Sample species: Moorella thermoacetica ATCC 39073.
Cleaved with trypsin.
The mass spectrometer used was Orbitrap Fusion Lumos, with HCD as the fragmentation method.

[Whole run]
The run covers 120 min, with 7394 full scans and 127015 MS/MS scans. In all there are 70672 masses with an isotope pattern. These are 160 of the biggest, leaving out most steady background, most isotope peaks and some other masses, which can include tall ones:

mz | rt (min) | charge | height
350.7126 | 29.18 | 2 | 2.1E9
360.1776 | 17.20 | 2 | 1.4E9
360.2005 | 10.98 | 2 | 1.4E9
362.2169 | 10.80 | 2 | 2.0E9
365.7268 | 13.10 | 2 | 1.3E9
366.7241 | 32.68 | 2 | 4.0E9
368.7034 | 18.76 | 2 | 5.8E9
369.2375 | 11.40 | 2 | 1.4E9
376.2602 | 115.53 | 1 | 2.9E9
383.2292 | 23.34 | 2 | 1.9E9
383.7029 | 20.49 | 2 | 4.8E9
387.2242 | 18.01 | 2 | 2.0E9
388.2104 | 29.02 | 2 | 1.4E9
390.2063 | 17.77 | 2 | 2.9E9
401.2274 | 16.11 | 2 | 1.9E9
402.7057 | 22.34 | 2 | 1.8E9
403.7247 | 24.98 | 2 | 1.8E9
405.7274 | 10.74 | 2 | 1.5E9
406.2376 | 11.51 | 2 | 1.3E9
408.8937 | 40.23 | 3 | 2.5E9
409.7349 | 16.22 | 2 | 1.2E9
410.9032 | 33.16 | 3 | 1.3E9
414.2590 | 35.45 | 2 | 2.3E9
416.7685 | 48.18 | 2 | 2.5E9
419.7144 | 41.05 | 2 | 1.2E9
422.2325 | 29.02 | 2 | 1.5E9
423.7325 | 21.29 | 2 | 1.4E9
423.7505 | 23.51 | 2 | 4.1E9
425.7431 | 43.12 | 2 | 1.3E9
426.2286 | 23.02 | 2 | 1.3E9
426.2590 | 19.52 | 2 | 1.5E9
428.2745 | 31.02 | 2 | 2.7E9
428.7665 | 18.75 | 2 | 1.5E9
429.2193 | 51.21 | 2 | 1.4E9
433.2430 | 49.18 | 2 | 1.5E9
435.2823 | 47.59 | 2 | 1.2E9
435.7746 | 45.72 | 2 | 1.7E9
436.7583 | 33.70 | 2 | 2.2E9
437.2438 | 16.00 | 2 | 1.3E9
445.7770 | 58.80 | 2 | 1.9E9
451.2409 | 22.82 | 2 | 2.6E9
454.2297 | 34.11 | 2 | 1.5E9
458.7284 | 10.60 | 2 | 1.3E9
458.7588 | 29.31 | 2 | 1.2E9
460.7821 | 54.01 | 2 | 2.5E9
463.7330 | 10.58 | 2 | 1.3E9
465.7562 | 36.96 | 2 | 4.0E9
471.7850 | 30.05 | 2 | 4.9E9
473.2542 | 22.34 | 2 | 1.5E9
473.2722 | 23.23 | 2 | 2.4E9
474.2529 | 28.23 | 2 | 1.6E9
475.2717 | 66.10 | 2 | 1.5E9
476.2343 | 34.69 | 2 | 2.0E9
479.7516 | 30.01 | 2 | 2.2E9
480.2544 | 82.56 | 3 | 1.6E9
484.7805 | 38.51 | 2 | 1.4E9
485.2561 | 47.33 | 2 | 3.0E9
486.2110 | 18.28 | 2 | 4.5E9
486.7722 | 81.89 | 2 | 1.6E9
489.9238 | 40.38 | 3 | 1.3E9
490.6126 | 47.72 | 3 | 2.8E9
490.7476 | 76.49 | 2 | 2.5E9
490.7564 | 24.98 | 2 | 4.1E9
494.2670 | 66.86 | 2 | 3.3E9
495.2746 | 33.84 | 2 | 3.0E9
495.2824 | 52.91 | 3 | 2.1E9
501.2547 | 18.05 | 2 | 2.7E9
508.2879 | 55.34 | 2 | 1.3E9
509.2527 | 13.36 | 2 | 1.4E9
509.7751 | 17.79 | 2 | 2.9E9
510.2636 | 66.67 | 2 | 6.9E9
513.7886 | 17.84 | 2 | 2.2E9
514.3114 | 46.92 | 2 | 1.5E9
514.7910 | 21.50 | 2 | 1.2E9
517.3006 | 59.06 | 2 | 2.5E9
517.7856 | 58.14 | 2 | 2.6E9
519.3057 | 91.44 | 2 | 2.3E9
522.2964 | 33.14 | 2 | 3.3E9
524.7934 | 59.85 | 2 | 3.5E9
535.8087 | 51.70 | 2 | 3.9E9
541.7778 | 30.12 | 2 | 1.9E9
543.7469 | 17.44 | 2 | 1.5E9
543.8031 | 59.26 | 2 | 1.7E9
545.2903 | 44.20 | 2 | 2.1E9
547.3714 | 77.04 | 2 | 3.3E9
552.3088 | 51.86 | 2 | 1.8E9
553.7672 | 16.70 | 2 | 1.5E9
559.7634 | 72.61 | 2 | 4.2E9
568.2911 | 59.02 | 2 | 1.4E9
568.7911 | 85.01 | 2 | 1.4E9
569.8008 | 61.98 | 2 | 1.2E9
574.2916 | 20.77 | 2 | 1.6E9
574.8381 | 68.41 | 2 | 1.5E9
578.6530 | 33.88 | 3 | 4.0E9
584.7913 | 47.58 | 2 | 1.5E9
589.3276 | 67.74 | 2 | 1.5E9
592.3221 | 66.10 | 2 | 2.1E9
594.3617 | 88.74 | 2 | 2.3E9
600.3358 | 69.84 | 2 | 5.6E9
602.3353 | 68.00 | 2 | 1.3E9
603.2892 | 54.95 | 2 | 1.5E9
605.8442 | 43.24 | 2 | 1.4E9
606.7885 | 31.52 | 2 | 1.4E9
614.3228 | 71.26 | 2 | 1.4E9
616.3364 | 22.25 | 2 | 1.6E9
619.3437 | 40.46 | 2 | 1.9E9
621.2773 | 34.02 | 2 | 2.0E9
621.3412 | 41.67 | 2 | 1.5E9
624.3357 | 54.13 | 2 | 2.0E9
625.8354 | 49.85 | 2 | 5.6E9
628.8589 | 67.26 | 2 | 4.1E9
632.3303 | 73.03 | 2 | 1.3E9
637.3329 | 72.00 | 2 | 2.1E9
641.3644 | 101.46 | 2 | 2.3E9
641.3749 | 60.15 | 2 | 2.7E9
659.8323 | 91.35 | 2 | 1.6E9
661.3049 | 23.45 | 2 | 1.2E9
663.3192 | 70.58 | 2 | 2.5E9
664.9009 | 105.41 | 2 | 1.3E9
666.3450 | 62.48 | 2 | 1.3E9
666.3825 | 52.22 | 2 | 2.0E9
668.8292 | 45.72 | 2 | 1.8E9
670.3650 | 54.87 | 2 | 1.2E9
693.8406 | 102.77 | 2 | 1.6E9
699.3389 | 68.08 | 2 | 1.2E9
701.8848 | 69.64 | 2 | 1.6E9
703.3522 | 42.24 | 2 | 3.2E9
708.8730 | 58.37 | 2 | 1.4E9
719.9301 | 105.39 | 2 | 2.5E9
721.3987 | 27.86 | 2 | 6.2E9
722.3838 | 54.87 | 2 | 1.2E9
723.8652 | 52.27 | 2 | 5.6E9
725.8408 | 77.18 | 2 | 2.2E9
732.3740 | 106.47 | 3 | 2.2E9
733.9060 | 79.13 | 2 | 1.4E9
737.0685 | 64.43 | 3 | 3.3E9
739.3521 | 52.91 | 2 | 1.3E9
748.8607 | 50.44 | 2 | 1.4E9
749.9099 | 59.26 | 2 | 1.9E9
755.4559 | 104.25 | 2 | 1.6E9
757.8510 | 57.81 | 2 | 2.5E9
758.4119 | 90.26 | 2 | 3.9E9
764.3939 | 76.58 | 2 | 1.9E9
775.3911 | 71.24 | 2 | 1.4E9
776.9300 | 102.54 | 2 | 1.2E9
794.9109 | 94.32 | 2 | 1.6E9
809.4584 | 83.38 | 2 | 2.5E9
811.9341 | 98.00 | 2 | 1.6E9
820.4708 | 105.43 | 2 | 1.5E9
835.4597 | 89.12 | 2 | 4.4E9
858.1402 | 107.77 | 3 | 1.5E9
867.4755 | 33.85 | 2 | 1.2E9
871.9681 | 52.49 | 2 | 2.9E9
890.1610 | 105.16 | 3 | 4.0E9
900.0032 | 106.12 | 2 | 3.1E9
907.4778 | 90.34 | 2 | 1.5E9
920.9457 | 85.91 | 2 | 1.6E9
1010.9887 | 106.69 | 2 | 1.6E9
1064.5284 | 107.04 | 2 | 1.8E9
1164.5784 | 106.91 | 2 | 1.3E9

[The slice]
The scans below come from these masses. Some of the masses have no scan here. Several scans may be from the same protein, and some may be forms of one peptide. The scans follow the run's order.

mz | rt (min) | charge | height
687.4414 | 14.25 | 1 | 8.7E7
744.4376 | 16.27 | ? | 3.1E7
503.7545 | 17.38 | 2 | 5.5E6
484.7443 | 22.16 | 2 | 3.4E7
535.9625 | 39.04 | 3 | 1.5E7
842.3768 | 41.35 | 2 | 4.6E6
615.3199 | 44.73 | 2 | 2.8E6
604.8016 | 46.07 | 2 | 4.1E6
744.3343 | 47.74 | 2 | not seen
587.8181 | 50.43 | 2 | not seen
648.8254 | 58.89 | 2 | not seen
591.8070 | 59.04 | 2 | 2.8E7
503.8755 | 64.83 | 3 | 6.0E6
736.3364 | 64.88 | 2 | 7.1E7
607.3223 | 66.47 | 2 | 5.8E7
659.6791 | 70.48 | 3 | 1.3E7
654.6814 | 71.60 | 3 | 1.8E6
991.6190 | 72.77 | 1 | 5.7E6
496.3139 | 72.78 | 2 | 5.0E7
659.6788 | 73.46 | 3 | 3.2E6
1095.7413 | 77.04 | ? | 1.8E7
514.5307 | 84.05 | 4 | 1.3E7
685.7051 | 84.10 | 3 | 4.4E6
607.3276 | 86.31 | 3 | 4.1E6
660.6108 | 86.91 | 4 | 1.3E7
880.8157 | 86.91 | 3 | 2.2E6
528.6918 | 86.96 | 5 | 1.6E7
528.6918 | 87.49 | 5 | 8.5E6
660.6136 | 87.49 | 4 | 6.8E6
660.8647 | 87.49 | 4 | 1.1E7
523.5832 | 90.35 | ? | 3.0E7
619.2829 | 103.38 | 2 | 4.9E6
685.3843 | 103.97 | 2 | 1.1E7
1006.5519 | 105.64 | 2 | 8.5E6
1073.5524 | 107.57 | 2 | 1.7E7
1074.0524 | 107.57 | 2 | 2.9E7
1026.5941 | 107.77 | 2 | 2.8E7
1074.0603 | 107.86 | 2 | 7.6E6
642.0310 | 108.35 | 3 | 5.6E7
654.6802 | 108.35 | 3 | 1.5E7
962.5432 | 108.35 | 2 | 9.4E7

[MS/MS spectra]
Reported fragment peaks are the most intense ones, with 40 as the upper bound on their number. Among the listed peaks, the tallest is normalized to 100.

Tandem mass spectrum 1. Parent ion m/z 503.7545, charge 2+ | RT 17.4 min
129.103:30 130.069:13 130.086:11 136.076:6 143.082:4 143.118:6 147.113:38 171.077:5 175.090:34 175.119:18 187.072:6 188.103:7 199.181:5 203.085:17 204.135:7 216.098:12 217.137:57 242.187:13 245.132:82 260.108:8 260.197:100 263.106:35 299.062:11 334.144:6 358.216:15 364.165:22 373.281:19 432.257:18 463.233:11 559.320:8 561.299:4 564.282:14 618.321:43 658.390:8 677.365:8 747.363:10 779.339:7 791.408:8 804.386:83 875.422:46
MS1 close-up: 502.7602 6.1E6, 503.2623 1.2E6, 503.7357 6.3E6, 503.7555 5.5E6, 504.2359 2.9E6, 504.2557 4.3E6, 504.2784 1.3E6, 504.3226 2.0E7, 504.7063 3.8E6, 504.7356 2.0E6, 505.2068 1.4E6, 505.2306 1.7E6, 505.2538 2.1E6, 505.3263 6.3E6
Potential peptides:
1) NTNLTVC(+57.02)GK	confident, 99%
From: Adenosylhomocysteinase (ahcY, Q2RKL5)
Marked peaks:
y8-NH3	875.42
y1	147.11
y1-H2O	129.10
y3	364.17
y5	564.28
b2	216.10
y1-NH3	130.09
y4	463.23
y7	791.41
y6	677.37
a2	188.10
y2	204.14
Probably mixed in: MAGEGESGLR, 2+, precursor 503.74. Ions: y1 175.12, b2 203.09, b3 260.11, y4 432.26, y5 561.30, y6 618.32, y7 747.36, y8 804.39

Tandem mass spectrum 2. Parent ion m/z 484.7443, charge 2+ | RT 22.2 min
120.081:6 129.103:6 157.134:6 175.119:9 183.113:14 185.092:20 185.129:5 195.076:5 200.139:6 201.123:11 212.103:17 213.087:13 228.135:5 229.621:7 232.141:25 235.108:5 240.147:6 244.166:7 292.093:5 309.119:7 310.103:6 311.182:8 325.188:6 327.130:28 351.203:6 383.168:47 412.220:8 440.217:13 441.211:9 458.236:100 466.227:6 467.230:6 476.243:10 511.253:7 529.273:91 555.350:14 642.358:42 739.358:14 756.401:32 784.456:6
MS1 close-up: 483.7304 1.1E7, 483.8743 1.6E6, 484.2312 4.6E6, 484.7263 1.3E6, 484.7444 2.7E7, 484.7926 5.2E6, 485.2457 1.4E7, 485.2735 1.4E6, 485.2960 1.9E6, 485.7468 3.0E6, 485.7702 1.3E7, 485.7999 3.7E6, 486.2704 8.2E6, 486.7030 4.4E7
Potential peptides:
1) DPNLAPEGR	confident, 99%
From: Adenosylhomocysteinase (ahcY, Q2RKL5)
Marked peaks:
y4	458.24
y5	529.27
y6	642.36
y7	756.40
b3	327.13
y2	232.14
a2	185.09
int(PN)	212.10
b4	440.22
b2	213.09
y1	175.12
y4-NH3	441.21
a4	412.22
y4++	229.62
b5	511.25
b3-H2O	309.12
int(LA-CO)	157.13
int(NL-CO)	200.14
b3-NH3	310.10
int(PNL)	325.19
int(LA)	185.13
b2-H2O	195.08
int(NL)	228.14

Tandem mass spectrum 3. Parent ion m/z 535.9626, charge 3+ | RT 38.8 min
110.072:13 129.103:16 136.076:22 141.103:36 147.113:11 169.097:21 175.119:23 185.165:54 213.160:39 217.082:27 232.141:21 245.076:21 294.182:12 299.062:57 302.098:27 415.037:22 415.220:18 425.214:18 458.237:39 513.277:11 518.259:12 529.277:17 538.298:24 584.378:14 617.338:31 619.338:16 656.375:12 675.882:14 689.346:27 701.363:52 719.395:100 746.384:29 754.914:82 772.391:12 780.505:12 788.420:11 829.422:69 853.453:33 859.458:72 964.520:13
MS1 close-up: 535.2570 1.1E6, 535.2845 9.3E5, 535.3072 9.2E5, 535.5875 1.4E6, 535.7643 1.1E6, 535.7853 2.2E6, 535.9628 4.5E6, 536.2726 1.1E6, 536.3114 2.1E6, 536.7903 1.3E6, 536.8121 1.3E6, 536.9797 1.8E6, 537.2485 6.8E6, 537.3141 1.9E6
Compared with scan 2, the neutral mass is about 637.39 Da heavier. Recurring here: that scan's y1, y2, y4 and y5. Moved by the same mass: scan 2's b3 to 964.52 (b9 here).
Potential peptides:
1) PASIIRDPNLAPEGR	confident, 99%
From: Adenosylhomocysteinase (ahcY, Q2RKL5)
Marked peaks:
y13++	719.40
y14++	754.91
y4	458.24
a2	141.10
y8	853.45
y1	175.12
b2	169.10
y2	232.14
y5	529.28
y11++	619.34
y12++	675.88
b9	964.52

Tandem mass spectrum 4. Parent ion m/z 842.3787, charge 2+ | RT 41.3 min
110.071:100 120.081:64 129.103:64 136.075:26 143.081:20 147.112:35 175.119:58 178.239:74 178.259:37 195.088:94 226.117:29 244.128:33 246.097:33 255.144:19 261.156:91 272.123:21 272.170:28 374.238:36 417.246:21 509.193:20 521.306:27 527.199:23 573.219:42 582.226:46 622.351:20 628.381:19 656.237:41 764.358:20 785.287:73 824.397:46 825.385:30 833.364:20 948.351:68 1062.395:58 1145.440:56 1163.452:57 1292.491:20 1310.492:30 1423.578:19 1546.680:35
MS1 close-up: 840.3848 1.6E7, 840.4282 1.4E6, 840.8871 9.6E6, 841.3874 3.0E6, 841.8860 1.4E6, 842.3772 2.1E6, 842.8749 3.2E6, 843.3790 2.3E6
Potential peptides:
1) HGC(+57.02)TAEEYNTFLNK	confident, 99%
From: Adenosylhomocysteinase (ahcY, Q2RKL5)
Marked peaks:
imm H	110.07
b2	195.09
y2	261.16
b7	785.29
b8	948.35
imm F	120.08
y1-H2O	129.10
b9	1062.40
b10	1163.45
b10-H2O	1145.44
b10++	582.23
b10-H2O++	573.22
b6	656.24
y3	374.24
y1	147.11
y13	1546.68
y2-NH3	244.13
b11	1310.49
y4	521.31
imm Y	136.08
b5	527.20
precursor-H2O++	833.36
b11-H2O	1292.49
y5	622.35
b5-H2O	509.19
b12	1423.58

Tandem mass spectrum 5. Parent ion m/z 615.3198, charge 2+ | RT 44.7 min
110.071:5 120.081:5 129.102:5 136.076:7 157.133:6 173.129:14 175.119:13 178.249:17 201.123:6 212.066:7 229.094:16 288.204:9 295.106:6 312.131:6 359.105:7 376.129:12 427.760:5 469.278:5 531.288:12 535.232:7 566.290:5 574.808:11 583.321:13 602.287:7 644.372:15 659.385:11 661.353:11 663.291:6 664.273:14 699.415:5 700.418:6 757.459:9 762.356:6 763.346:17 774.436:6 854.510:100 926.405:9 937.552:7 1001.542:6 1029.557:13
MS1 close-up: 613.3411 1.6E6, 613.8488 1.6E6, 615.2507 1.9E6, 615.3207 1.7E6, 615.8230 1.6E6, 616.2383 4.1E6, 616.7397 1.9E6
Potential peptides:
1) NNM(+15.99)PILNEIR	confident, 99%
From: Adenosylhomocysteinase (ahcY, Q2RKL5)
Marked peaks:
y7	854.51
b2	229.09
y5	644.37
y1	175.12
precursor-CH4SO++	583.32
b3	376.13
y4	531.29
y6	757.46
y2	288.20
b2-NH3	212.07
b3-NH3	359.11
y8-CH4SO	937.55
b3-CH4SO	312.13
y8	1001.54
y7++	427.76

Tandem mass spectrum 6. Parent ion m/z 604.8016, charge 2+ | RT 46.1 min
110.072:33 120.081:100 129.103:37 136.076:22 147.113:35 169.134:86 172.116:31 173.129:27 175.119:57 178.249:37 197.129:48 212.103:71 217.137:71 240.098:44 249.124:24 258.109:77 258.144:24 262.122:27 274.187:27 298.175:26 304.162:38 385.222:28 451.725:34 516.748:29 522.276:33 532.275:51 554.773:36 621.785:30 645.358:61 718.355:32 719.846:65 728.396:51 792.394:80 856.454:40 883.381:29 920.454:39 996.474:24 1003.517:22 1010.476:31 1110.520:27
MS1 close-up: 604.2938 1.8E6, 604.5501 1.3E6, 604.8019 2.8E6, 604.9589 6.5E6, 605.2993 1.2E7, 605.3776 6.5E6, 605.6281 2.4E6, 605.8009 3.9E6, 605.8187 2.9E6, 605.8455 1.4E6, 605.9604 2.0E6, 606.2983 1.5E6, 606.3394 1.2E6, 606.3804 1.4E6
Potential peptides: not identified

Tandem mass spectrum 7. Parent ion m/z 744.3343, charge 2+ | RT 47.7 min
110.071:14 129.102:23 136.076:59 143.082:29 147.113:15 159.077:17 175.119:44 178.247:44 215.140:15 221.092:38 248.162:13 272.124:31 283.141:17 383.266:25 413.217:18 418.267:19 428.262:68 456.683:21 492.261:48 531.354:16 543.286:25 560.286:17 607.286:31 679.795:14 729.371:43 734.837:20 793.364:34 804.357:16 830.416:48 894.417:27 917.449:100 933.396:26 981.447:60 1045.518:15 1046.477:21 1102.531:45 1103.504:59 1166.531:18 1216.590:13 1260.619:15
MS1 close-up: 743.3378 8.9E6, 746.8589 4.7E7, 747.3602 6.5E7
Potential peptides:
1) YGTGQSTWDGIM(+15.99)R	confident, 99%
From: Adenosylhomocysteinase (ahcY, Q2RKL5)
Marked peaks:
y8-CH4SO	917.45
y4-CH4SO	428.26
y8	981.45
imm Y	136.08
y7-CH4SO	830.42
y4	492.26
y10-CH4SO	1102.53
y1	175.12
y6-CH4SO	729.37
b2	221.09
y6	793.36
y5	607.29
y7	894.42
y5-CH4SO	543.29

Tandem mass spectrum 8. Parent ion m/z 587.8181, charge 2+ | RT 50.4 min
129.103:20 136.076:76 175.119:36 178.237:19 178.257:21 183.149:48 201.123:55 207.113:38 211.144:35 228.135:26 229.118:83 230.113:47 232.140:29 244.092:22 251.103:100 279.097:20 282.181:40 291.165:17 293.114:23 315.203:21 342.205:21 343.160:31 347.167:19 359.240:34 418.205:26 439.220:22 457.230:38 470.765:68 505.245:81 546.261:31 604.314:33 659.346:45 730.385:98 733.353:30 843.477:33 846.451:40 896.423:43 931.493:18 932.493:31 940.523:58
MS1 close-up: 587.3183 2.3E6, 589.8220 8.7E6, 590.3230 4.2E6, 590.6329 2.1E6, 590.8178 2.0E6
Potential peptides:
1) AYPLAIQADGR	probable, 90%
From: Aspartate-semialdehyde dehydrogenase (asd, Q2RJK9)
Marked peaks:
y7	730.39
imm Y	136.08
y9++	470.77
y9	940.52
y6	659.35
int(PLA)	282.18
a2	207.11
y1	175.12
y8	843.48
y5	546.26
y2	232.14
y4	418.21
int(ADG)	244.09
y3	347.17

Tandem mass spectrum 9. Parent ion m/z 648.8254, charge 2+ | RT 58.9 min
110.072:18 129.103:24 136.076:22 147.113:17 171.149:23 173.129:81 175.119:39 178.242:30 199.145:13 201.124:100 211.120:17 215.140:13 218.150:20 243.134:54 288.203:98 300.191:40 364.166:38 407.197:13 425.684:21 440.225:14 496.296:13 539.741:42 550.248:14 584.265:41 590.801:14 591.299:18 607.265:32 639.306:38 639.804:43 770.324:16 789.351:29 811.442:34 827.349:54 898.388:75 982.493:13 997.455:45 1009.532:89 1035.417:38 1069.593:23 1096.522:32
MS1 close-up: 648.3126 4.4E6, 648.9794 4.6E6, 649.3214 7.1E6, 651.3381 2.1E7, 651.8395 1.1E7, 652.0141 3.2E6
Potential peptides:
1) TVVVAGYGWC(+57.02)GK	confident, 99%
From: Adenosylhomocysteinase (ahcY, Q2RKL5)
Marked peaks:
b2	201.12
a2	173.13
y8	898.39
y7	827.35
y9	997.46
b3	300.19
y3	364.17
y10	1096.52
y5	607.27
y1-H2O	129.10
int(VV-CO)	171.15
imm Y	136.08
y1	147.11
y6	770.32
y4	550.25
int(VV)	199.15

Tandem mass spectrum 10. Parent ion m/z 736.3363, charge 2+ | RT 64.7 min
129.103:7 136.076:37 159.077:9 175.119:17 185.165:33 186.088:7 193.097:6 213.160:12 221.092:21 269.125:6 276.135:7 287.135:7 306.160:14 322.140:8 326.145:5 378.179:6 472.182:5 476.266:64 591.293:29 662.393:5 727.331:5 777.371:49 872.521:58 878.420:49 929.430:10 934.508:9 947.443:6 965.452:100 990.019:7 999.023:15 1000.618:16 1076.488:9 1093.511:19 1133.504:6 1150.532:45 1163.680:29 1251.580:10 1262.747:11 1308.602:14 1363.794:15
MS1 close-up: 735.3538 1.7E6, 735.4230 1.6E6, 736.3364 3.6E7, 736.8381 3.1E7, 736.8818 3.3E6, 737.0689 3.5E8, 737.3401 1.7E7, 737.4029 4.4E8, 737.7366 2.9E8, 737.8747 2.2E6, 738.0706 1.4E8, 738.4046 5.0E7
Against scan 7, this peptide measures about 16.00 Da lighter. Recurring here: that scan's b2 and y1. Moved by the same mass: scan 7's y4 to 476.27, y5 to 591.29, y6 to 777.37, y7 to 878.42, y8 to 965.45.
Potential peptides:
1) YGTGQSTWDGIMR	confident, 99%
From: Adenosylhomocysteinase (ahcY, Q2RKL5)
Marked peaks:
y8	965.45
y4	476.27
y7	878.42
y6	777.37
y10	1150.53
imm Y	136.08
y5	591.29
b2	221.09
y9	1093.51
y1	175.12
y2	306.16
y12	1308.60
y11	1251.58
int(GT)	159.08
y9-NH3	1076.49
b3	322.14
int(TGQ)	287.14
int(GQ)	186.09
y8-H2O	947.44
a2	193.10
int(TGQ-H2O)	269.13
y10-NH3	1133.50
precursor-H2O++	727.33
Probably mixed in: IVEGTQSMTVYKPITTLATR, 3+, precursor 737.07. Ions: b2 213.16, y8 872.52, y9 1000.62, y10 1163.68, y11 1262.75, y12 1363.79

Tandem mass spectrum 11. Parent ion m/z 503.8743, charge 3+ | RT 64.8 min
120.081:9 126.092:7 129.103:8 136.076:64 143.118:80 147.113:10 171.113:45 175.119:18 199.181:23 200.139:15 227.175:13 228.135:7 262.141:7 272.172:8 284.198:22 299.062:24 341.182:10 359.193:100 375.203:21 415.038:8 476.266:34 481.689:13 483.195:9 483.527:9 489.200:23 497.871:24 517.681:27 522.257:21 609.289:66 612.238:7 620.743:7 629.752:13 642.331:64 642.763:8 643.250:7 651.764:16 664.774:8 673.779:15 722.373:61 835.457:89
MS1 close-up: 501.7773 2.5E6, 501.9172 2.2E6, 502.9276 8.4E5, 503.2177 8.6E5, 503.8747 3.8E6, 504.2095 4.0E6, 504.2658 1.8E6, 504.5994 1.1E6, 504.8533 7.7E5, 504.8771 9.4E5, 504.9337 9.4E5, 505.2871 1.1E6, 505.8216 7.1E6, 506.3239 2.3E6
Potential peptides:
1) YGTGQSTWDGIMR plus a calcium ion in place of two protons (+37.947 Da), site not determined	possible, 40%
From: Adenosylhomocysteinase (ahcY, Q2RKL5), if the peptide is right
Marked peaks:
imm Y	136.08
y4	476.27
precursor-H2O+++	497.87
b5-H2O	489.20
y1	175.12
y12++	673.78
y12-H2O++	664.77

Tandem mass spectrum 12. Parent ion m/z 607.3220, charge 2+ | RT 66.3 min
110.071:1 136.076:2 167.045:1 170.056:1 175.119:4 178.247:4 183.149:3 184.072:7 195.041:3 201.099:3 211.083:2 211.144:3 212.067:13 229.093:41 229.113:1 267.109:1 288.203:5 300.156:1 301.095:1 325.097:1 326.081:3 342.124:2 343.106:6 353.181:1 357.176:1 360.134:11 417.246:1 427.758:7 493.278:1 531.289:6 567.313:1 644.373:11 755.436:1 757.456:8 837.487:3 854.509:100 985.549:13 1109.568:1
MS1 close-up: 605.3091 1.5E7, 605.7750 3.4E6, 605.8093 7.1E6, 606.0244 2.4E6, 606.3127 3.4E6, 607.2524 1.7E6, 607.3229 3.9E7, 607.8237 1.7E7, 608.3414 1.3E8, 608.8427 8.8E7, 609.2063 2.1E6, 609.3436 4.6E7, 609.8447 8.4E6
Relative to scan 5, the neutral mass is about 16.00 Da lighter. Shared peaks include that scan's b2, y1, y2, y4, y5, y6, y7 and y7++. Shifted by that mass: scan 5's b3 to 360.13, y8 to 985.55.
Potential peptides:
1) NNMPILNEIR	confident, 99%
From: Adenosylhomocysteinase (ahcY, Q2RKL5)
Marked peaks:
y7	854.51
b2	229.09
b2-NH3	212.07
y8	985.55
b3	360.13
y5	644.37
y6	757.46
y7++	427.76
b3-NH3	343.11
y4	531.29
y2	288.20
y1	175.12
a2	201.10
y7-NH3	837.49
int(PI-CO)	183.15
int(PI)	211.14
b3-H2O	342.12
b2-H2O	211.08
y3	417.25
int(PILNE)	567.31
int(LNE)	357.18
y8++	493.28

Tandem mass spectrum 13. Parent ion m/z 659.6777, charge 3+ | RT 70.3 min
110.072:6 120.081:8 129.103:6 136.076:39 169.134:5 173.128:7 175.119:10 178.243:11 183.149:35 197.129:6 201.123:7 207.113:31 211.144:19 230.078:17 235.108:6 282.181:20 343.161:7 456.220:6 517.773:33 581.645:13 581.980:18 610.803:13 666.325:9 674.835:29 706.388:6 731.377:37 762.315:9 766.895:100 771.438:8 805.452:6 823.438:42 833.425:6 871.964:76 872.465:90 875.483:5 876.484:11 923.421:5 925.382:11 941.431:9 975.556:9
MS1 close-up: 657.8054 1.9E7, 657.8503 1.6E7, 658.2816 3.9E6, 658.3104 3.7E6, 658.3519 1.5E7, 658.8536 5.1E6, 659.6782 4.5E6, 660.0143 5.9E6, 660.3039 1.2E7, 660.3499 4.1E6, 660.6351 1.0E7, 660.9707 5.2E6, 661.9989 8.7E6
Potential peptides:
1) AYPLAIQADGRDEVFVGR	confident, 99%
From: Aspartate-semialdehyde dehydrogenase (asd, Q2RJK9)
Marked peaks:
y14++	766.90
y16++ iso1	872.47
y16++	871.96
y15++	823.44
imm Y	136.08
y13++	731.38
int(PL-CO)	183.15
y9++	517.77
a2	207.11
y12++	674.84
int(PLA)	282.18
int(PL)	211.14
y16+++ iso1	581.98
y16+++	581.65
y11++	610.80
y1	175.12
y12-NH3++	666.33
imm F	120.08
b2	235.11
y6	706.39

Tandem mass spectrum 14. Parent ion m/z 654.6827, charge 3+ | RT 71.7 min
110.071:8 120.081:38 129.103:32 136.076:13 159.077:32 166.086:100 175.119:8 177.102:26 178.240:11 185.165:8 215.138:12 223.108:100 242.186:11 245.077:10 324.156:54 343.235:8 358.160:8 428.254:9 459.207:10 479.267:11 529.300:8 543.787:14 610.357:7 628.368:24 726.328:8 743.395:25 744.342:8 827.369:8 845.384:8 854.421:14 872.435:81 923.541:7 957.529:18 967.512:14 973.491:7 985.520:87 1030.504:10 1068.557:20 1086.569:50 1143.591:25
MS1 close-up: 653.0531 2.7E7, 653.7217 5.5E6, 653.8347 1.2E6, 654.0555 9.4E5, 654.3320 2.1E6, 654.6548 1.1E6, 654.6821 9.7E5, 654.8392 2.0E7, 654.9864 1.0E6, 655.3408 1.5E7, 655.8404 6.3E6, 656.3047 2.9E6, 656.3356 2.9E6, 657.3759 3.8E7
Potential peptides:
1) SLEKPFKVLDDFPAAER	possible, 40%
Marked peaks:
imm F	120.08
y1	175.12

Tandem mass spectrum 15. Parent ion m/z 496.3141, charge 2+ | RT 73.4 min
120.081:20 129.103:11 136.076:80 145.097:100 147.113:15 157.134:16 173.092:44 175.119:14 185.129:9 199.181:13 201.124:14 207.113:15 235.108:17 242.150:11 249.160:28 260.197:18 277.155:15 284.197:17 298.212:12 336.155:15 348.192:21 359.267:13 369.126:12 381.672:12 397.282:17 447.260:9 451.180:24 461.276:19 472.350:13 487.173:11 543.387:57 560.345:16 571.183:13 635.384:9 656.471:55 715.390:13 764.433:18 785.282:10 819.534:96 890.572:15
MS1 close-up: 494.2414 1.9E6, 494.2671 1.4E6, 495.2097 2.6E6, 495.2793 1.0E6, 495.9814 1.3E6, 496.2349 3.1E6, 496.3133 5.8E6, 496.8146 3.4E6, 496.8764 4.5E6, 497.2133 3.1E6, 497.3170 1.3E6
Potential peptides:
1) TAYLALVIK	confident, 99%
From: Adenosylhomocysteinase (ahcY, Q2RKL5)
Marked peaks:
a2	145.10
y7	819.53
imm Y	136.08
y5	543.39
y6	656.47
b2	173.09
int(YL-CO)	249.16
int(AYL)	348.19
int(YLAL)	461.28
y2	260.20
int(LALV)	397.28
int(ALV)	284.20
int(AY)	235.11
int(LA-CO)	157.13
y1	147.11
int(AY-CO)	207.11
b3	336.16
int(YL)	277.16
y8	890.57
y3	359.27
y4	472.35
int(LAL)	298.21
y1-H2O	129.10
int(LA)	185.13

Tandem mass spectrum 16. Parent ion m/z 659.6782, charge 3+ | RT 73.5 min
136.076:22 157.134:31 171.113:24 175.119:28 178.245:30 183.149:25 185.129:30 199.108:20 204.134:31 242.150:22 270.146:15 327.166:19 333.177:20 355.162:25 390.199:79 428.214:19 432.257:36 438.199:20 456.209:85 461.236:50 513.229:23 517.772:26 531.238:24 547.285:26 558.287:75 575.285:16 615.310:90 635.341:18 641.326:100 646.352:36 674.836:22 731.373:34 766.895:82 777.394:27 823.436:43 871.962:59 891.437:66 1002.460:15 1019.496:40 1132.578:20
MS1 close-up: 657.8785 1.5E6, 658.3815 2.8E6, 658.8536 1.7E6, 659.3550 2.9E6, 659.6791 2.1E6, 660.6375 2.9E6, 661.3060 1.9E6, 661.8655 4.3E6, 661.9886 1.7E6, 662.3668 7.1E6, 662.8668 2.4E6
The same precursor as scan 13, but 3 min later. Recurring here: scan 13's y1, y9++, y12++, y13++, y14++, y15++ and y16++.
Potential peptides:
1) AYPLAIQADGRDEVFVGR	probable, 90%
From: Aspartate-semialdehyde dehydrogenase (asd, Q2RJK9)
Marked peaks:
y14++	766.90
y16++	871.96
y15++	823.44
y13++	731.37
y1	175.12
y9++	517.77
imm Y	136.08
y12++	674.84
int(IQAD)	428.21
y10++	575.29
Probably mixed in: ALLQNMVDGVTR, 2+, precursor 658.85. Ions: b2 185.13, y4 432.26, y5 547.29, y6 646.35, y7 777.39, y8 891.44, y9 1019.50, y10 1132.58

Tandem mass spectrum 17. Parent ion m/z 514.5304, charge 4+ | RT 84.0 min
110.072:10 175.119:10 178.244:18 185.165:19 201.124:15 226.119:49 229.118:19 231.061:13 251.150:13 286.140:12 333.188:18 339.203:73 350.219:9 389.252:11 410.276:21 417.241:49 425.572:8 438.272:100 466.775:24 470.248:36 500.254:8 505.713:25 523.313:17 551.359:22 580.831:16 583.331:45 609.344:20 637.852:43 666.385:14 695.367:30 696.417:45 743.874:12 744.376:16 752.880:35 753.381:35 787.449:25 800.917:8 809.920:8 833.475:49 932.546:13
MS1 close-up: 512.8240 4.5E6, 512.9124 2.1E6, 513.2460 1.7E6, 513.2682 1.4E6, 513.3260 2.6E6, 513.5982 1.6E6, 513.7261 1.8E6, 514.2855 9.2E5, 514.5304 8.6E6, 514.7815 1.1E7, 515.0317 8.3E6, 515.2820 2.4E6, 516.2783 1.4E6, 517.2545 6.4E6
Potential peptides:
1) PQLVIDDGGDLVHLLHTGR	confident, 99%
From: Adenosylhomocysteinase (ahcY, Q2RKL5)
Marked peaks:
b4	438.27
b3	339.20
b2	226.12
y7++	417.24
y7	833.48
y5	583.33
y6	696.42
y12++	637.85
y4	470.25
y14++ iso1	753.38
y14++	752.88
y13++	695.37
y8++	466.78
b5	551.36
a4	410.28
y11++	609.34
int(ID)	229.12
y3	333.19
y9++	523.31
y10++	580.83
y14-H2O++ iso1	744.38
int(ID-CO)	201.12
b6	666.39
int(HL)	251.15
int(DD)	231.06
y8	932.55
int(GDL)	286.14
y14-H2O++	743.87
y1	175.12
imm H	110.07
int(LVH)	350.22
y12+++	425.57

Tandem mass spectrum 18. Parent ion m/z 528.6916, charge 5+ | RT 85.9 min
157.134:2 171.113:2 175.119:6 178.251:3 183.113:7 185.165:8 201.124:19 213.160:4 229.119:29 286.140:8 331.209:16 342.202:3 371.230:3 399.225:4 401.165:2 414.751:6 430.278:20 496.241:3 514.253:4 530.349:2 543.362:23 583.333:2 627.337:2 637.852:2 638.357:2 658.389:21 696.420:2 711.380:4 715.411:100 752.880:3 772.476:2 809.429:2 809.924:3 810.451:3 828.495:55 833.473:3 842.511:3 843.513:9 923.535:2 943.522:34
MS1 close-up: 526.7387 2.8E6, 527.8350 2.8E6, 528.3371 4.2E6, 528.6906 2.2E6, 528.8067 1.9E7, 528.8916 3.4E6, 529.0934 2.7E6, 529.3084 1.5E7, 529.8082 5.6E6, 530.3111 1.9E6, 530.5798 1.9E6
Compared with scan 17, the neutral mass is about 584.33 Da heavier. The peaks in common include that scan's y1, y5, y6, y7, y12++ and y14++. Moved by the same mass: that scan's b2 to 810.45 (b7 here), b3 to 923.54 (b8 here).
Potential peptides:
1) VLDTRPQLVIDDGGDLVHLLHTGR	probable, 90%
From: Adenosylhomocysteinase (ahcY, Q2RKL5)
Marked peaks:
a2	185.17
y1	175.12
b2	213.16
y14++	752.88
b7	810.45
y7	833.47
y15++ iso1	809.92
y5	583.33
y6	696.42
y15++	809.43
b8	923.54
y12++ iso1	638.36
y12++	637.85

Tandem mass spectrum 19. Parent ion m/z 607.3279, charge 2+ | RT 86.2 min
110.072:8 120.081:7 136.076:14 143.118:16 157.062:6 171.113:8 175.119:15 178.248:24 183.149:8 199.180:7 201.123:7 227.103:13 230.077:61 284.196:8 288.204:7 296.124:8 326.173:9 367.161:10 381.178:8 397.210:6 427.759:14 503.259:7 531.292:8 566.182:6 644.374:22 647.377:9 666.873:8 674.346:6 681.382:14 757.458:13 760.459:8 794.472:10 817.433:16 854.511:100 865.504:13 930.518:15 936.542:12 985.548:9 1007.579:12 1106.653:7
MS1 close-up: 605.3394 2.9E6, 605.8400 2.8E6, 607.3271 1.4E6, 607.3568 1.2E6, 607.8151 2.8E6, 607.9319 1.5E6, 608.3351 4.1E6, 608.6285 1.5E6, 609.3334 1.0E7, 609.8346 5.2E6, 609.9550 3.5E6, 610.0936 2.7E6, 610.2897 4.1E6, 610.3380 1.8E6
The same precursor as scan 12, but 20 min later. Shared peaks include that scan's y1, y2, y4, y5, y6, y7, y7++ and y8.
Potential peptides:
1) NNMPILNEIR	probable, 90%
From: Adenosylhomocysteinase (ahcY, Q2RKL5)
Marked peaks:
y7	854.51
y5	644.37
y1	175.12
y7++	427.76
y6	757.46
y8	985.55
y4	531.29
y2	288.20
Probably mixed in: ESLSAPEVAAAIAQGIHR, 3+, precursor 607.33. Ions: y6 681.38, y8 865.50, y9 936.54, y10 1007.58

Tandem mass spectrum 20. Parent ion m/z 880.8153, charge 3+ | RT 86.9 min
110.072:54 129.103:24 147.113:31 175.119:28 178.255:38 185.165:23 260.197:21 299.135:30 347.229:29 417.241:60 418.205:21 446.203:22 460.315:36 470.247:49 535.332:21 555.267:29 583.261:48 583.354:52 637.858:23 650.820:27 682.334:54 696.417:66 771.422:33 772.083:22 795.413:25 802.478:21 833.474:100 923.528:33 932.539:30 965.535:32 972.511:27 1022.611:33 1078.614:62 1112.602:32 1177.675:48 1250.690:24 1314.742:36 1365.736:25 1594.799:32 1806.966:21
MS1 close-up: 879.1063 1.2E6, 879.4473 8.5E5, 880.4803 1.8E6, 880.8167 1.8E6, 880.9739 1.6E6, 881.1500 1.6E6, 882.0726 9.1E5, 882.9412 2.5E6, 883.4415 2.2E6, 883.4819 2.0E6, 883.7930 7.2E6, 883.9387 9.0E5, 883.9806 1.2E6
Potential peptides:
1) VLDTRPQLVIDDGGDLVHLLHTGR with an M+1 precursor	probable, 90%
From: Adenosylhomocysteinase (ahcY, Q2RKL5)
Marked peaks:
y7	833.47
y6	696.42
y7++	417.24
imm H	110.07
y4	470.25
b9	1022.61
b8	923.53
y21+++	771.42
b15	1594.80
y8	932.54
y1	175.12
b18++	972.51
b12	1365.74
b11	1250.69
a2	185.17
y12++	637.86
b17	1806.97

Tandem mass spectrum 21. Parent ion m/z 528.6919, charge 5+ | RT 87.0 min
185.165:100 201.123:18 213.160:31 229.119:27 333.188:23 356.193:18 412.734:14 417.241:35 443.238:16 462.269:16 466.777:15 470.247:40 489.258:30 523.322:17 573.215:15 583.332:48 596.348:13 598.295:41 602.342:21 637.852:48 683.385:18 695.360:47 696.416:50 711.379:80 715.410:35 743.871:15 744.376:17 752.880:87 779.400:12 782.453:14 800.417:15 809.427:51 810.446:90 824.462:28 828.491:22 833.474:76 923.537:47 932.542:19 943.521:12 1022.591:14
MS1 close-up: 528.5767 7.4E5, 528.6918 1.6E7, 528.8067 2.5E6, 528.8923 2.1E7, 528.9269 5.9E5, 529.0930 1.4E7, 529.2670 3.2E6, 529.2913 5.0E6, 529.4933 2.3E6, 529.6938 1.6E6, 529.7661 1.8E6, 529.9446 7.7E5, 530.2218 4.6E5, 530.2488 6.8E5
The same precursor as scan 18. Recurring here: scan 18's b7, b8, y5, y6, y7, y12++, y14++ and y15++.
Potential peptides:
1) VLDTRPQLVIDDGGDLVHLLHTGR	confident, 99%
From: Adenosylhomocysteinase (ahcY, Q2RKL5)
Marked peaks:
a2	185.17
b7	810.45
y14++	752.88
y7	833.47
y15++	809.43
y6	696.42
y12++	637.85
y5	583.33
y13++	695.36
b8	923.54
y4	470.25
y7++	417.24
b2	213.16
int(LD)	229.12
y3	333.19
y8	932.54
int(LD-CO)	201.12
y14-H2O++ iso1	744.38
y9++	523.32
b8++	462.27
y15-H2O++	800.42
y8++	466.78
y14-H2O++	743.87
a7	782.45
b9	1022.59

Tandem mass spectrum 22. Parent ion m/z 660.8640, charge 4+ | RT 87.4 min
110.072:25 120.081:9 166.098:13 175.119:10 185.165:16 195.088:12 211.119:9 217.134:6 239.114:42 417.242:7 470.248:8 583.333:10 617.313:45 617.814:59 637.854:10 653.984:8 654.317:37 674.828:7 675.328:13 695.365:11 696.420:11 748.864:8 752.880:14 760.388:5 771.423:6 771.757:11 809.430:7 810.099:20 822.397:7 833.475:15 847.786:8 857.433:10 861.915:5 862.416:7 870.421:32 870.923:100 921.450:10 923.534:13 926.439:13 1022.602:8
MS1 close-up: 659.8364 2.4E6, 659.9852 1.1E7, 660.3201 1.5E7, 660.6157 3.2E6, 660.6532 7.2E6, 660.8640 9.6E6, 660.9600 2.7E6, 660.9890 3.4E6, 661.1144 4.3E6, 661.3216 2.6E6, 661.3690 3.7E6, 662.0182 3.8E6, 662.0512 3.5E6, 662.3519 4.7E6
Potential peptides:
1) VLDTRPQLVIDDGGDLVHLLHTGR with an M+1 precursor	probable, 90%
From: Adenosylhomocysteinase (ahcY, Q2RKL5)
Marked peaks:
imm H	110.07
a2	185.17
y7	833.48
y14++	752.88
b8	923.53
y21+++ iso1	771.76
y13++	695.37
y6	696.42
y1	175.12
y5	583.33
y12++	637.85
y4	470.25
b9	1022.60
y7++	417.24
y15++	809.43
y21+++	771.42

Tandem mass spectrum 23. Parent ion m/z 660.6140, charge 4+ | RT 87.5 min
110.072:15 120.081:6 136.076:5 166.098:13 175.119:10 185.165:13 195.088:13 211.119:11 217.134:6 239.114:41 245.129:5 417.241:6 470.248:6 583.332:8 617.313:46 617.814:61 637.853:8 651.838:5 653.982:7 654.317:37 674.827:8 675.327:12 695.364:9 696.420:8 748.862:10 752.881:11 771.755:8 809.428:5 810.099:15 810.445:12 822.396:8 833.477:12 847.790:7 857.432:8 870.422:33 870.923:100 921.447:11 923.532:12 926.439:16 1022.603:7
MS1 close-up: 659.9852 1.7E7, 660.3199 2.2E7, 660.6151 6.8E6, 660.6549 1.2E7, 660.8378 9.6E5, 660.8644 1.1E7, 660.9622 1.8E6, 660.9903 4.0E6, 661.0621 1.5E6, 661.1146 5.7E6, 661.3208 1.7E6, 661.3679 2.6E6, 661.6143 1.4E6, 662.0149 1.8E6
Same neutral mass as scan 21, in a different charge state. The peaks in common include that scan's y5, y6, y7, y7++, y12++, y13++, y14++ and y15++.
Potential peptides:
1) VLDTRPQLVIDDGGDLVHLLHTGR	probable, 90%
From: Adenosylhomocysteinase (ahcY, Q2RKL5)
Marked peaks:
imm H	110.07
a2	185.17
y7	833.48
b8	923.53
b7	810.45
y14++	752.88
y1	175.12
y13++	695.36
y12++	637.85
y5	583.33
y6	696.42
b9	1022.60
y4	470.25
y7++	417.24
y15++	809.43

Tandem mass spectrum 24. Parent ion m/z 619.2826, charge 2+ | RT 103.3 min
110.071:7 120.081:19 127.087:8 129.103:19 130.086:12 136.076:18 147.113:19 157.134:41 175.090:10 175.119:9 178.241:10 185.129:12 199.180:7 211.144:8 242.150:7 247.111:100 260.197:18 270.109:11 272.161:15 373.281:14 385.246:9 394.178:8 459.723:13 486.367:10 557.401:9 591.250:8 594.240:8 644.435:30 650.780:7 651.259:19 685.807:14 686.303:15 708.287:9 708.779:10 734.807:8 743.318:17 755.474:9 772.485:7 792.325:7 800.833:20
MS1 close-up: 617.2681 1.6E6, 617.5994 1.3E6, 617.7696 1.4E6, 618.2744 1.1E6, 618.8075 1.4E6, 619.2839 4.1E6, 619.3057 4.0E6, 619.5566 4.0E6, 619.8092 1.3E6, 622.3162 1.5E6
Potential peptides:
1) AMEAEGALAFPM	possible, 50%
From: Adenosylhomocysteinase (ahcY, Q2RKL5), if the peptide is right
Marked peaks:
y2	247.11
imm F	120.08
a2	175.09
y3	394.18
int(GAL)	242.15

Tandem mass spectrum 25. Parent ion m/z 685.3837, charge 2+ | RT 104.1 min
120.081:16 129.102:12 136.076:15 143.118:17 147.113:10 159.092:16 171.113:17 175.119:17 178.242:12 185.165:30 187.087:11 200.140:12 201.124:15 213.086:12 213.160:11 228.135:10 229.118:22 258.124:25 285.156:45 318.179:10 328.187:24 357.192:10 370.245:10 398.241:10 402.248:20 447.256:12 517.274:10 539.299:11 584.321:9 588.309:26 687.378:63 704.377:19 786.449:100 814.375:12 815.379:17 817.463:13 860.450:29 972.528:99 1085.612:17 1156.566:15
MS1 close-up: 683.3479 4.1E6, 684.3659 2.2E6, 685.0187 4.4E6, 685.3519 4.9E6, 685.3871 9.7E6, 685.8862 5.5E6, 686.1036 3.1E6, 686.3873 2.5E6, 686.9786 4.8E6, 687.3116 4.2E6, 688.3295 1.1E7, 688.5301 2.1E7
Potential peptides:
1) GLNLWVVADNLR	confident, 99%
From: Aspartate-semialdehyde dehydrogenase (asd, Q2RJK9)
Marked peaks:
y7	786.45
y8	972.53
y6	687.38
b3	285.16
y5	588.31
y3	402.25
y9	1085.61
y1	175.12
a2	143.12
b2	171.11
imm W	159.09
int(LN-CO)	200.14
b4	398.24
int(LN)	228.14
y4	517.27
a4	370.25
b5	584.32

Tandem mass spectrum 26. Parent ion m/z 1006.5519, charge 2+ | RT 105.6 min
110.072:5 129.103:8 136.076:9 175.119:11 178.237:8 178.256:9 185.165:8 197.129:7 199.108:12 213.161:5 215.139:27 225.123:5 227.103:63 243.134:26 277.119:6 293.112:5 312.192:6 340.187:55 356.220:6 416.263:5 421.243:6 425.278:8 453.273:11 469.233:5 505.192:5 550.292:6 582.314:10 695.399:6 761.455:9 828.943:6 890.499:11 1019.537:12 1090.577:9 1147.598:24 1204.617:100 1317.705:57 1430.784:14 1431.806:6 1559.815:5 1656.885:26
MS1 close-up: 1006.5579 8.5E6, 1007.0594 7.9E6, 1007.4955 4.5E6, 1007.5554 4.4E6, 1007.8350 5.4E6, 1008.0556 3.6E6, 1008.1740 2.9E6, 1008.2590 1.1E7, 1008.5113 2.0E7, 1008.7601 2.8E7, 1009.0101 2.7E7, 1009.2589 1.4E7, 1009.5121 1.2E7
Potential peptides:
1) ELLPEIIGGAEETTTGILR	confident, 99%
From: Adenosylhomocysteinase (ahcY, Q2RKL5)
Marked peaks:
y12	1204.62
int(PE)	227.10
y13	1317.71
int(LPE)	340.19
a2	215.14
b2	243.13
y16	1656.89
y11	1147.60
y14	1430.78
int(PE-CO)	199.11
y9	1019.54
y1	175.12
y8	890.50
b4	453.27
b5	582.31
y7	761.46
y10	1090.58
a4	425.28
b6	695.40
b3	356.22
y16++	828.94
b2-H2O	225.12
y15	1559.82

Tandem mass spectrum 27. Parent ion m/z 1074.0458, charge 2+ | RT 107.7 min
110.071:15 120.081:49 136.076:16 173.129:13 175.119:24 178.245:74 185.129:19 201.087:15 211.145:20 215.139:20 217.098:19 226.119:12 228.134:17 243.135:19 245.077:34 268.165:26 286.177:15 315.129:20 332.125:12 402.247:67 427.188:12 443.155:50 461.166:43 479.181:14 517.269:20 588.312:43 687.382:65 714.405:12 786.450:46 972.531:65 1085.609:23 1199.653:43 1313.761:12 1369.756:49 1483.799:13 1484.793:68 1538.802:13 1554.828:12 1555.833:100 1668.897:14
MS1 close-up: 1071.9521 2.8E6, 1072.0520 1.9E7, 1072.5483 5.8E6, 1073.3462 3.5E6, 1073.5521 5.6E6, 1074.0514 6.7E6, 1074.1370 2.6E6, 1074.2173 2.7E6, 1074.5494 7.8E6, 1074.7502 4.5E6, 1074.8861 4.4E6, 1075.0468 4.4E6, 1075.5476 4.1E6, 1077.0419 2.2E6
Compared with scan 25, this peptide measures about 777.32 Da heavier. Shared peaks include scan 25's y1, y3, y4, y5, y6, y7, y8 and y9.
Potential peptides:
1) EDFSIAN(+0.98)GLNLWVVADNLR	confident, 99%
From: Aspartate-semialdehyde dehydrogenase (asd, Q2RJK9)
Marked peaks:
y14	1555.83
y13	1484.79
y3	402.25
y6	687.38
y8	972.53
imm F	120.08
y12	1369.76
y7	786.45
b4-H2O	461.17
y10	1199.65
y5	588.31
b2	245.08
y1	175.12
y9	1085.61
y4	517.27
int(IA)	185.13
int(LN)	228.13
y15	1668.90
b4	479.18
y14-NH3	1538.80

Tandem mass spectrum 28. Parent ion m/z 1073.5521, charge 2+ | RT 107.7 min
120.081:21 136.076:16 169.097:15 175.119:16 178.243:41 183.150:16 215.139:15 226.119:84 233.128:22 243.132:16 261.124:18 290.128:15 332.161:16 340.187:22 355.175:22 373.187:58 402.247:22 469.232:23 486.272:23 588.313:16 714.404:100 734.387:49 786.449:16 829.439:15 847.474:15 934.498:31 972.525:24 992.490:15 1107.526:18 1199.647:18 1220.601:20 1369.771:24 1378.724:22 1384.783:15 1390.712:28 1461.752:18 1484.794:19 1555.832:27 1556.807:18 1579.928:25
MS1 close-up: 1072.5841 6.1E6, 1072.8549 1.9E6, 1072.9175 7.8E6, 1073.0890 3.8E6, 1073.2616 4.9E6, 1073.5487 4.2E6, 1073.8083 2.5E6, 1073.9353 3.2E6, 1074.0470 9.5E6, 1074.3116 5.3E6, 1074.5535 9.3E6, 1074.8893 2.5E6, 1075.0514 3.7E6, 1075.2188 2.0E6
Against scan 27, this peptide measures about 0.99 Da lighter. The peaks in common include scan 27's y1, y3, y5, y7, y8, y10 and y12.
Potential peptides:
1) EDFSIANGLNLWVVADNLR	probable, 90%
From: Aspartate-semialdehyde dehydrogenase (asd, Q2RJK9)
Marked peaks:
y12	1369.77
y8	972.53
y3	402.25
imm F	120.08
y10	1199.65
y1	175.12
y5	588.31
y7	786.45

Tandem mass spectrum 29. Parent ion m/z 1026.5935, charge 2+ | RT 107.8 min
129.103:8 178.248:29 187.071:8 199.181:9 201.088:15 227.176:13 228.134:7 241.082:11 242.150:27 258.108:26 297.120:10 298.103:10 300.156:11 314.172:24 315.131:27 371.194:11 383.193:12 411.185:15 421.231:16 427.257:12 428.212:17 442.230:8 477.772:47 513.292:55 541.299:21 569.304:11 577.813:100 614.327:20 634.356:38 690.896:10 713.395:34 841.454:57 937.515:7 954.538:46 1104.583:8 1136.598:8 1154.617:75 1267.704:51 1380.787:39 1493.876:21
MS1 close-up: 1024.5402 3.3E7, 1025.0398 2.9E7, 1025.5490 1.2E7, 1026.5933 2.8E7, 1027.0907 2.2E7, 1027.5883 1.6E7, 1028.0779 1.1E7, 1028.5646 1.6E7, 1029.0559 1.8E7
Potential peptides:
1) KGAATNAVQIAELLLQEGLL	probable, 90%
From: Aspartate-semialdehyde dehydrogenase (asd, Q2RJK9)
Marked peaks:
b12++	577.81
b12	1154.62
b9	841.45
b11++	513.29
b13	1267.70
b10++	477.77
b10	954.54
b14	1380.79
b13++	634.36
b8	713.40
int(QI)	242.15
int(QEG)	315.13
int(QE)	258.11
int(IAE)	314.17
y5-H2O	541.30
b15	1493.88
b7	614.33
int(LQEG)	428.21
int(AE)	201.09
y2-H2O	227.18
int(IAEL)	427.26
int(LQE)	371.19
b12-NH3++	569.30
int(EGL)	300.16
int(QEG-H2O)	297.12
b14++	690.90
b12-H2O	1136.60
int(EG)	187.07
int(QIAE)	442.23
b10-NH3	937.52
int(VQ)	228.13

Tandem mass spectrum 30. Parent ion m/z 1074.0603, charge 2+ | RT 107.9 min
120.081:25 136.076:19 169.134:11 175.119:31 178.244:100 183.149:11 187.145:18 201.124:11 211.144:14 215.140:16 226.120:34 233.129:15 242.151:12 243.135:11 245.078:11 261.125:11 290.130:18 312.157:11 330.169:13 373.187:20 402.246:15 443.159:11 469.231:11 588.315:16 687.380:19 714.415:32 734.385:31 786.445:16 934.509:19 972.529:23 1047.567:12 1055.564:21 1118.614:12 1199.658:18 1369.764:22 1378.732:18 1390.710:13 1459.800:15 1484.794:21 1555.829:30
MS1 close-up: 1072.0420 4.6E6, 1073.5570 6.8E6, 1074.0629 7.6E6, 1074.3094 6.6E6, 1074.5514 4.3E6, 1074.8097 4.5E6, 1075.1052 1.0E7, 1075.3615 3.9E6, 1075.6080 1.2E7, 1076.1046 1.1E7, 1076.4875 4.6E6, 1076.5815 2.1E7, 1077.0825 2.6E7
The same precursor as scan 27 and at about the same time. The peaks in common include that scan's y5, y6, y7, y8, y10, y12, y13 and y14.
Potential peptides:
1) EDFSIAN(+0.98)GLNLWVVADNLR	probable, 90%
From: Aspartate-semialdehyde dehydrogenase (asd, Q2RJK9)
Marked peaks:
y1	175.12
y13-NH3++	734.39
y14	1555.83
imm F	120.08
y8	972.53
y12	1369.76
y13	1484.79
y6	687.38
y10	1199.66
y5	588.32
y7	786.45
y3	402.25
b2	245.08

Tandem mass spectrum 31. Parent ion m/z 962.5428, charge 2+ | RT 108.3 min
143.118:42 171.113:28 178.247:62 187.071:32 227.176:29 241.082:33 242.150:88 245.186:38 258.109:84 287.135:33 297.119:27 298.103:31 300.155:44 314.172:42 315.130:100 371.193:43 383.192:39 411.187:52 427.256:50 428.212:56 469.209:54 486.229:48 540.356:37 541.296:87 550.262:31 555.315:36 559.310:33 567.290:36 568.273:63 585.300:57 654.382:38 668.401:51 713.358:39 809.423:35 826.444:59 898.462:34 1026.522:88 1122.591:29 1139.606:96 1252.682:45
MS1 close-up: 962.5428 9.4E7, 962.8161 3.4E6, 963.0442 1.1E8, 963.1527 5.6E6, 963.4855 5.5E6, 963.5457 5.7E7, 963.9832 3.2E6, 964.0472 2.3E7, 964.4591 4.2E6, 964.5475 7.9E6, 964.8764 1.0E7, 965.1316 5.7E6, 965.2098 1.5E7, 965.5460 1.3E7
Against scan 29, the neutral mass is about 128.10 Da lighter. Moved by the same mass: that scan's b7 to 486.23 (b6 here), b8 to 585.30 (b7 here), b9 to 713.36 (b8 here), b10 to 826.44 (b9 here), b12 to 1026.52 (b11 here).
Potential peptides:
1) GAATNAVQIAELLLQEGLL	confident, 99%
From: Aspartate-semialdehyde dehydrogenase (asd, Q2RJK9)
Marked peaks:
int(QEG)	315.13
b12	1139.61
int(QI)	242.15
b11	1026.52
y5-H2O	541.30
int(QE)	258.11
b7-NH3	568.27
b9	826.44
b7	585.30
int(LQEG)	428.21
b6-NH3	469.21
int(IAEL)	427.26
b6	486.23
b13	1252.68
int(EGL)	300.16
int(LQE)	371.19
int(IAE)	314.17
int(AV-CO)	143.12
b8	713.36
y2	245.19
y6-H2O	654.38
b7-H2O	567.29
b9-NH3	809.42
y5	559.31
int(ATN)	287.14
int(EG)	187.07
y2-H2O	227.18
int(AV)	171.11
int(QEG-H2O)	297.12

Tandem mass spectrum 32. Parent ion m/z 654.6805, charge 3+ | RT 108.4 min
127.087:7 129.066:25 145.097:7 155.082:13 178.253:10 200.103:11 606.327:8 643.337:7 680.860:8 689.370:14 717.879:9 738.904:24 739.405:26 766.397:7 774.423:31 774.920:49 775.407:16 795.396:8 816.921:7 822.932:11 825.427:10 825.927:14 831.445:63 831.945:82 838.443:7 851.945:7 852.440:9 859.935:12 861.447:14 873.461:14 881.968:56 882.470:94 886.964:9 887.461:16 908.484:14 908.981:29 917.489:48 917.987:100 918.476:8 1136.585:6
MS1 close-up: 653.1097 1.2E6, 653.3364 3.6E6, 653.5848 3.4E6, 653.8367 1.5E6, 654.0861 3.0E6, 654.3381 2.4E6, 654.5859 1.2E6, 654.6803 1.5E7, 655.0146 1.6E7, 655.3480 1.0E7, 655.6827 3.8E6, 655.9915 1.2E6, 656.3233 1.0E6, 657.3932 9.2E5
Potential peptides: no confident match

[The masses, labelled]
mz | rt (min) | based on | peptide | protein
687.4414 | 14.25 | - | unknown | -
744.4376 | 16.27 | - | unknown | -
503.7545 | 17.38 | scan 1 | NTNLTVC(+57.02)GK | ahcY
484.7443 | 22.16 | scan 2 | DPNLAPEGR | ahcY
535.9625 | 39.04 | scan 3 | PASIIRDPNLAPEGR | ahcY
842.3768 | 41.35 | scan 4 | HGC(+57.02)TAEEYNTFLNK | ahcY
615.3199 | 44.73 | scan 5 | NNM(+15.99)PILNEIR | ahcY
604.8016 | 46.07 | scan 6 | unknown | -
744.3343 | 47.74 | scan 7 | YGTGQSTWDGIM(+15.99)R | ahcY
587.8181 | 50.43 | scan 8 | AYPLAIQADGR | asd
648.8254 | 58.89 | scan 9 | TVVVAGYGWC(+57.02)GK | ahcY
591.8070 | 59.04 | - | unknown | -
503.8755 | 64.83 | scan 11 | YGTGQSTWDGIMR plus a calcium ion in place of two protons (+37.947 Da), site not determined (only a guess) | ahcY, if the peptide is right
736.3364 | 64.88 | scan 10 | YGTGQSTWDGIMR | ahcY
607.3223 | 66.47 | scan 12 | NNMPILNEIR | ahcY
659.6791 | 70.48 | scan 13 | AYPLAIQADGRDEVFVGR | asd
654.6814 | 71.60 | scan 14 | SLEKPFKVLDDFPAAER (only a guess) | -
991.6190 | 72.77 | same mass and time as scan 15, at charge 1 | TAYLALVIK | ahcY
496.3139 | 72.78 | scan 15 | TAYLALVIK | ahcY
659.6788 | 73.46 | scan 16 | AYPLAIQADGRDEVFVGR | asd
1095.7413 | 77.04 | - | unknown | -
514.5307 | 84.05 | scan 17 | PQLVIDDGGDLVHLLHTGR | ahcY
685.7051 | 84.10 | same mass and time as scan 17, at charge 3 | PQLVIDDGGDLVHLLHTGR | ahcY
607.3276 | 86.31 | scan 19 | NNMPILNEIR | ahcY
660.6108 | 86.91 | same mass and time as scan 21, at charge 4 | VLDTRPQLVIDDGGDLVHLLHTGR | ahcY
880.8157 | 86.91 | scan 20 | VLDTRPQLVIDDGGDLVHLLHTGR with an M+1 precursor | ahcY
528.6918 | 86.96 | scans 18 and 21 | VLDTRPQLVIDDGGDLVHLLHTGR | ahcY
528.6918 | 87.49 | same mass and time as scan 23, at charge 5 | VLDTRPQLVIDDGGDLVHLLHTGR | ahcY
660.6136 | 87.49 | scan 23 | VLDTRPQLVIDDGGDLVHLLHTGR | ahcY
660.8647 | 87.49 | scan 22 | VLDTRPQLVIDDGGDLVHLLHTGR with an M+1 precursor | ahcY
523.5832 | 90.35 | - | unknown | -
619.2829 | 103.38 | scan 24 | AMEAEGALAFPM (only a guess) | ahcY, if the peptide is right
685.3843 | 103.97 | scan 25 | GLNLWVVADNLR | asd
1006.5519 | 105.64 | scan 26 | ELLPEIIGGAEETTTGILR | ahcY
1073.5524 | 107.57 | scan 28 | EDFSIANGLNLWVVADNLR | asd
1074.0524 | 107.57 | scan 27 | EDFSIAN(+0.98)GLNLWVVADNLR | asd
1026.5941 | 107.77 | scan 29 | KGAATNAVQIAELLLQEGLL | asd
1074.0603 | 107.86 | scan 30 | EDFSIAN(+0.98)GLNLWVVADNLR | asd
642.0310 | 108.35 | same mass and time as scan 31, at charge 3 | GAATNAVQIAELLLQEGLL | asd
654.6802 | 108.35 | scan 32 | unknown | -
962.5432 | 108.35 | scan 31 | GAATNAVQIAELLLQEGLL | asd

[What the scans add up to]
- Scans 1, 2, 3, 4, 5, 7, 9, 10, 12, 15, 17, 18, 19, 20, 21, 22, 23 and 26: 11 peptides of Adenosylhomocysteinase (ahcY, Q2RKL5). These scans cover residues 2-16, 24-33, 57-65, 100-137, 139-157 and 187-220 of its 417 residues. Scans 11 and 24 may belong here too.
- Scans 8, 13, 16, 25, 27, 28, 29, 30 and 31: 6 peptides of Aspartate-semialdehyde dehydrogenase (asd, Q2RJK9). These scans cover residues 277-294 and 297-335 of its 335 residues.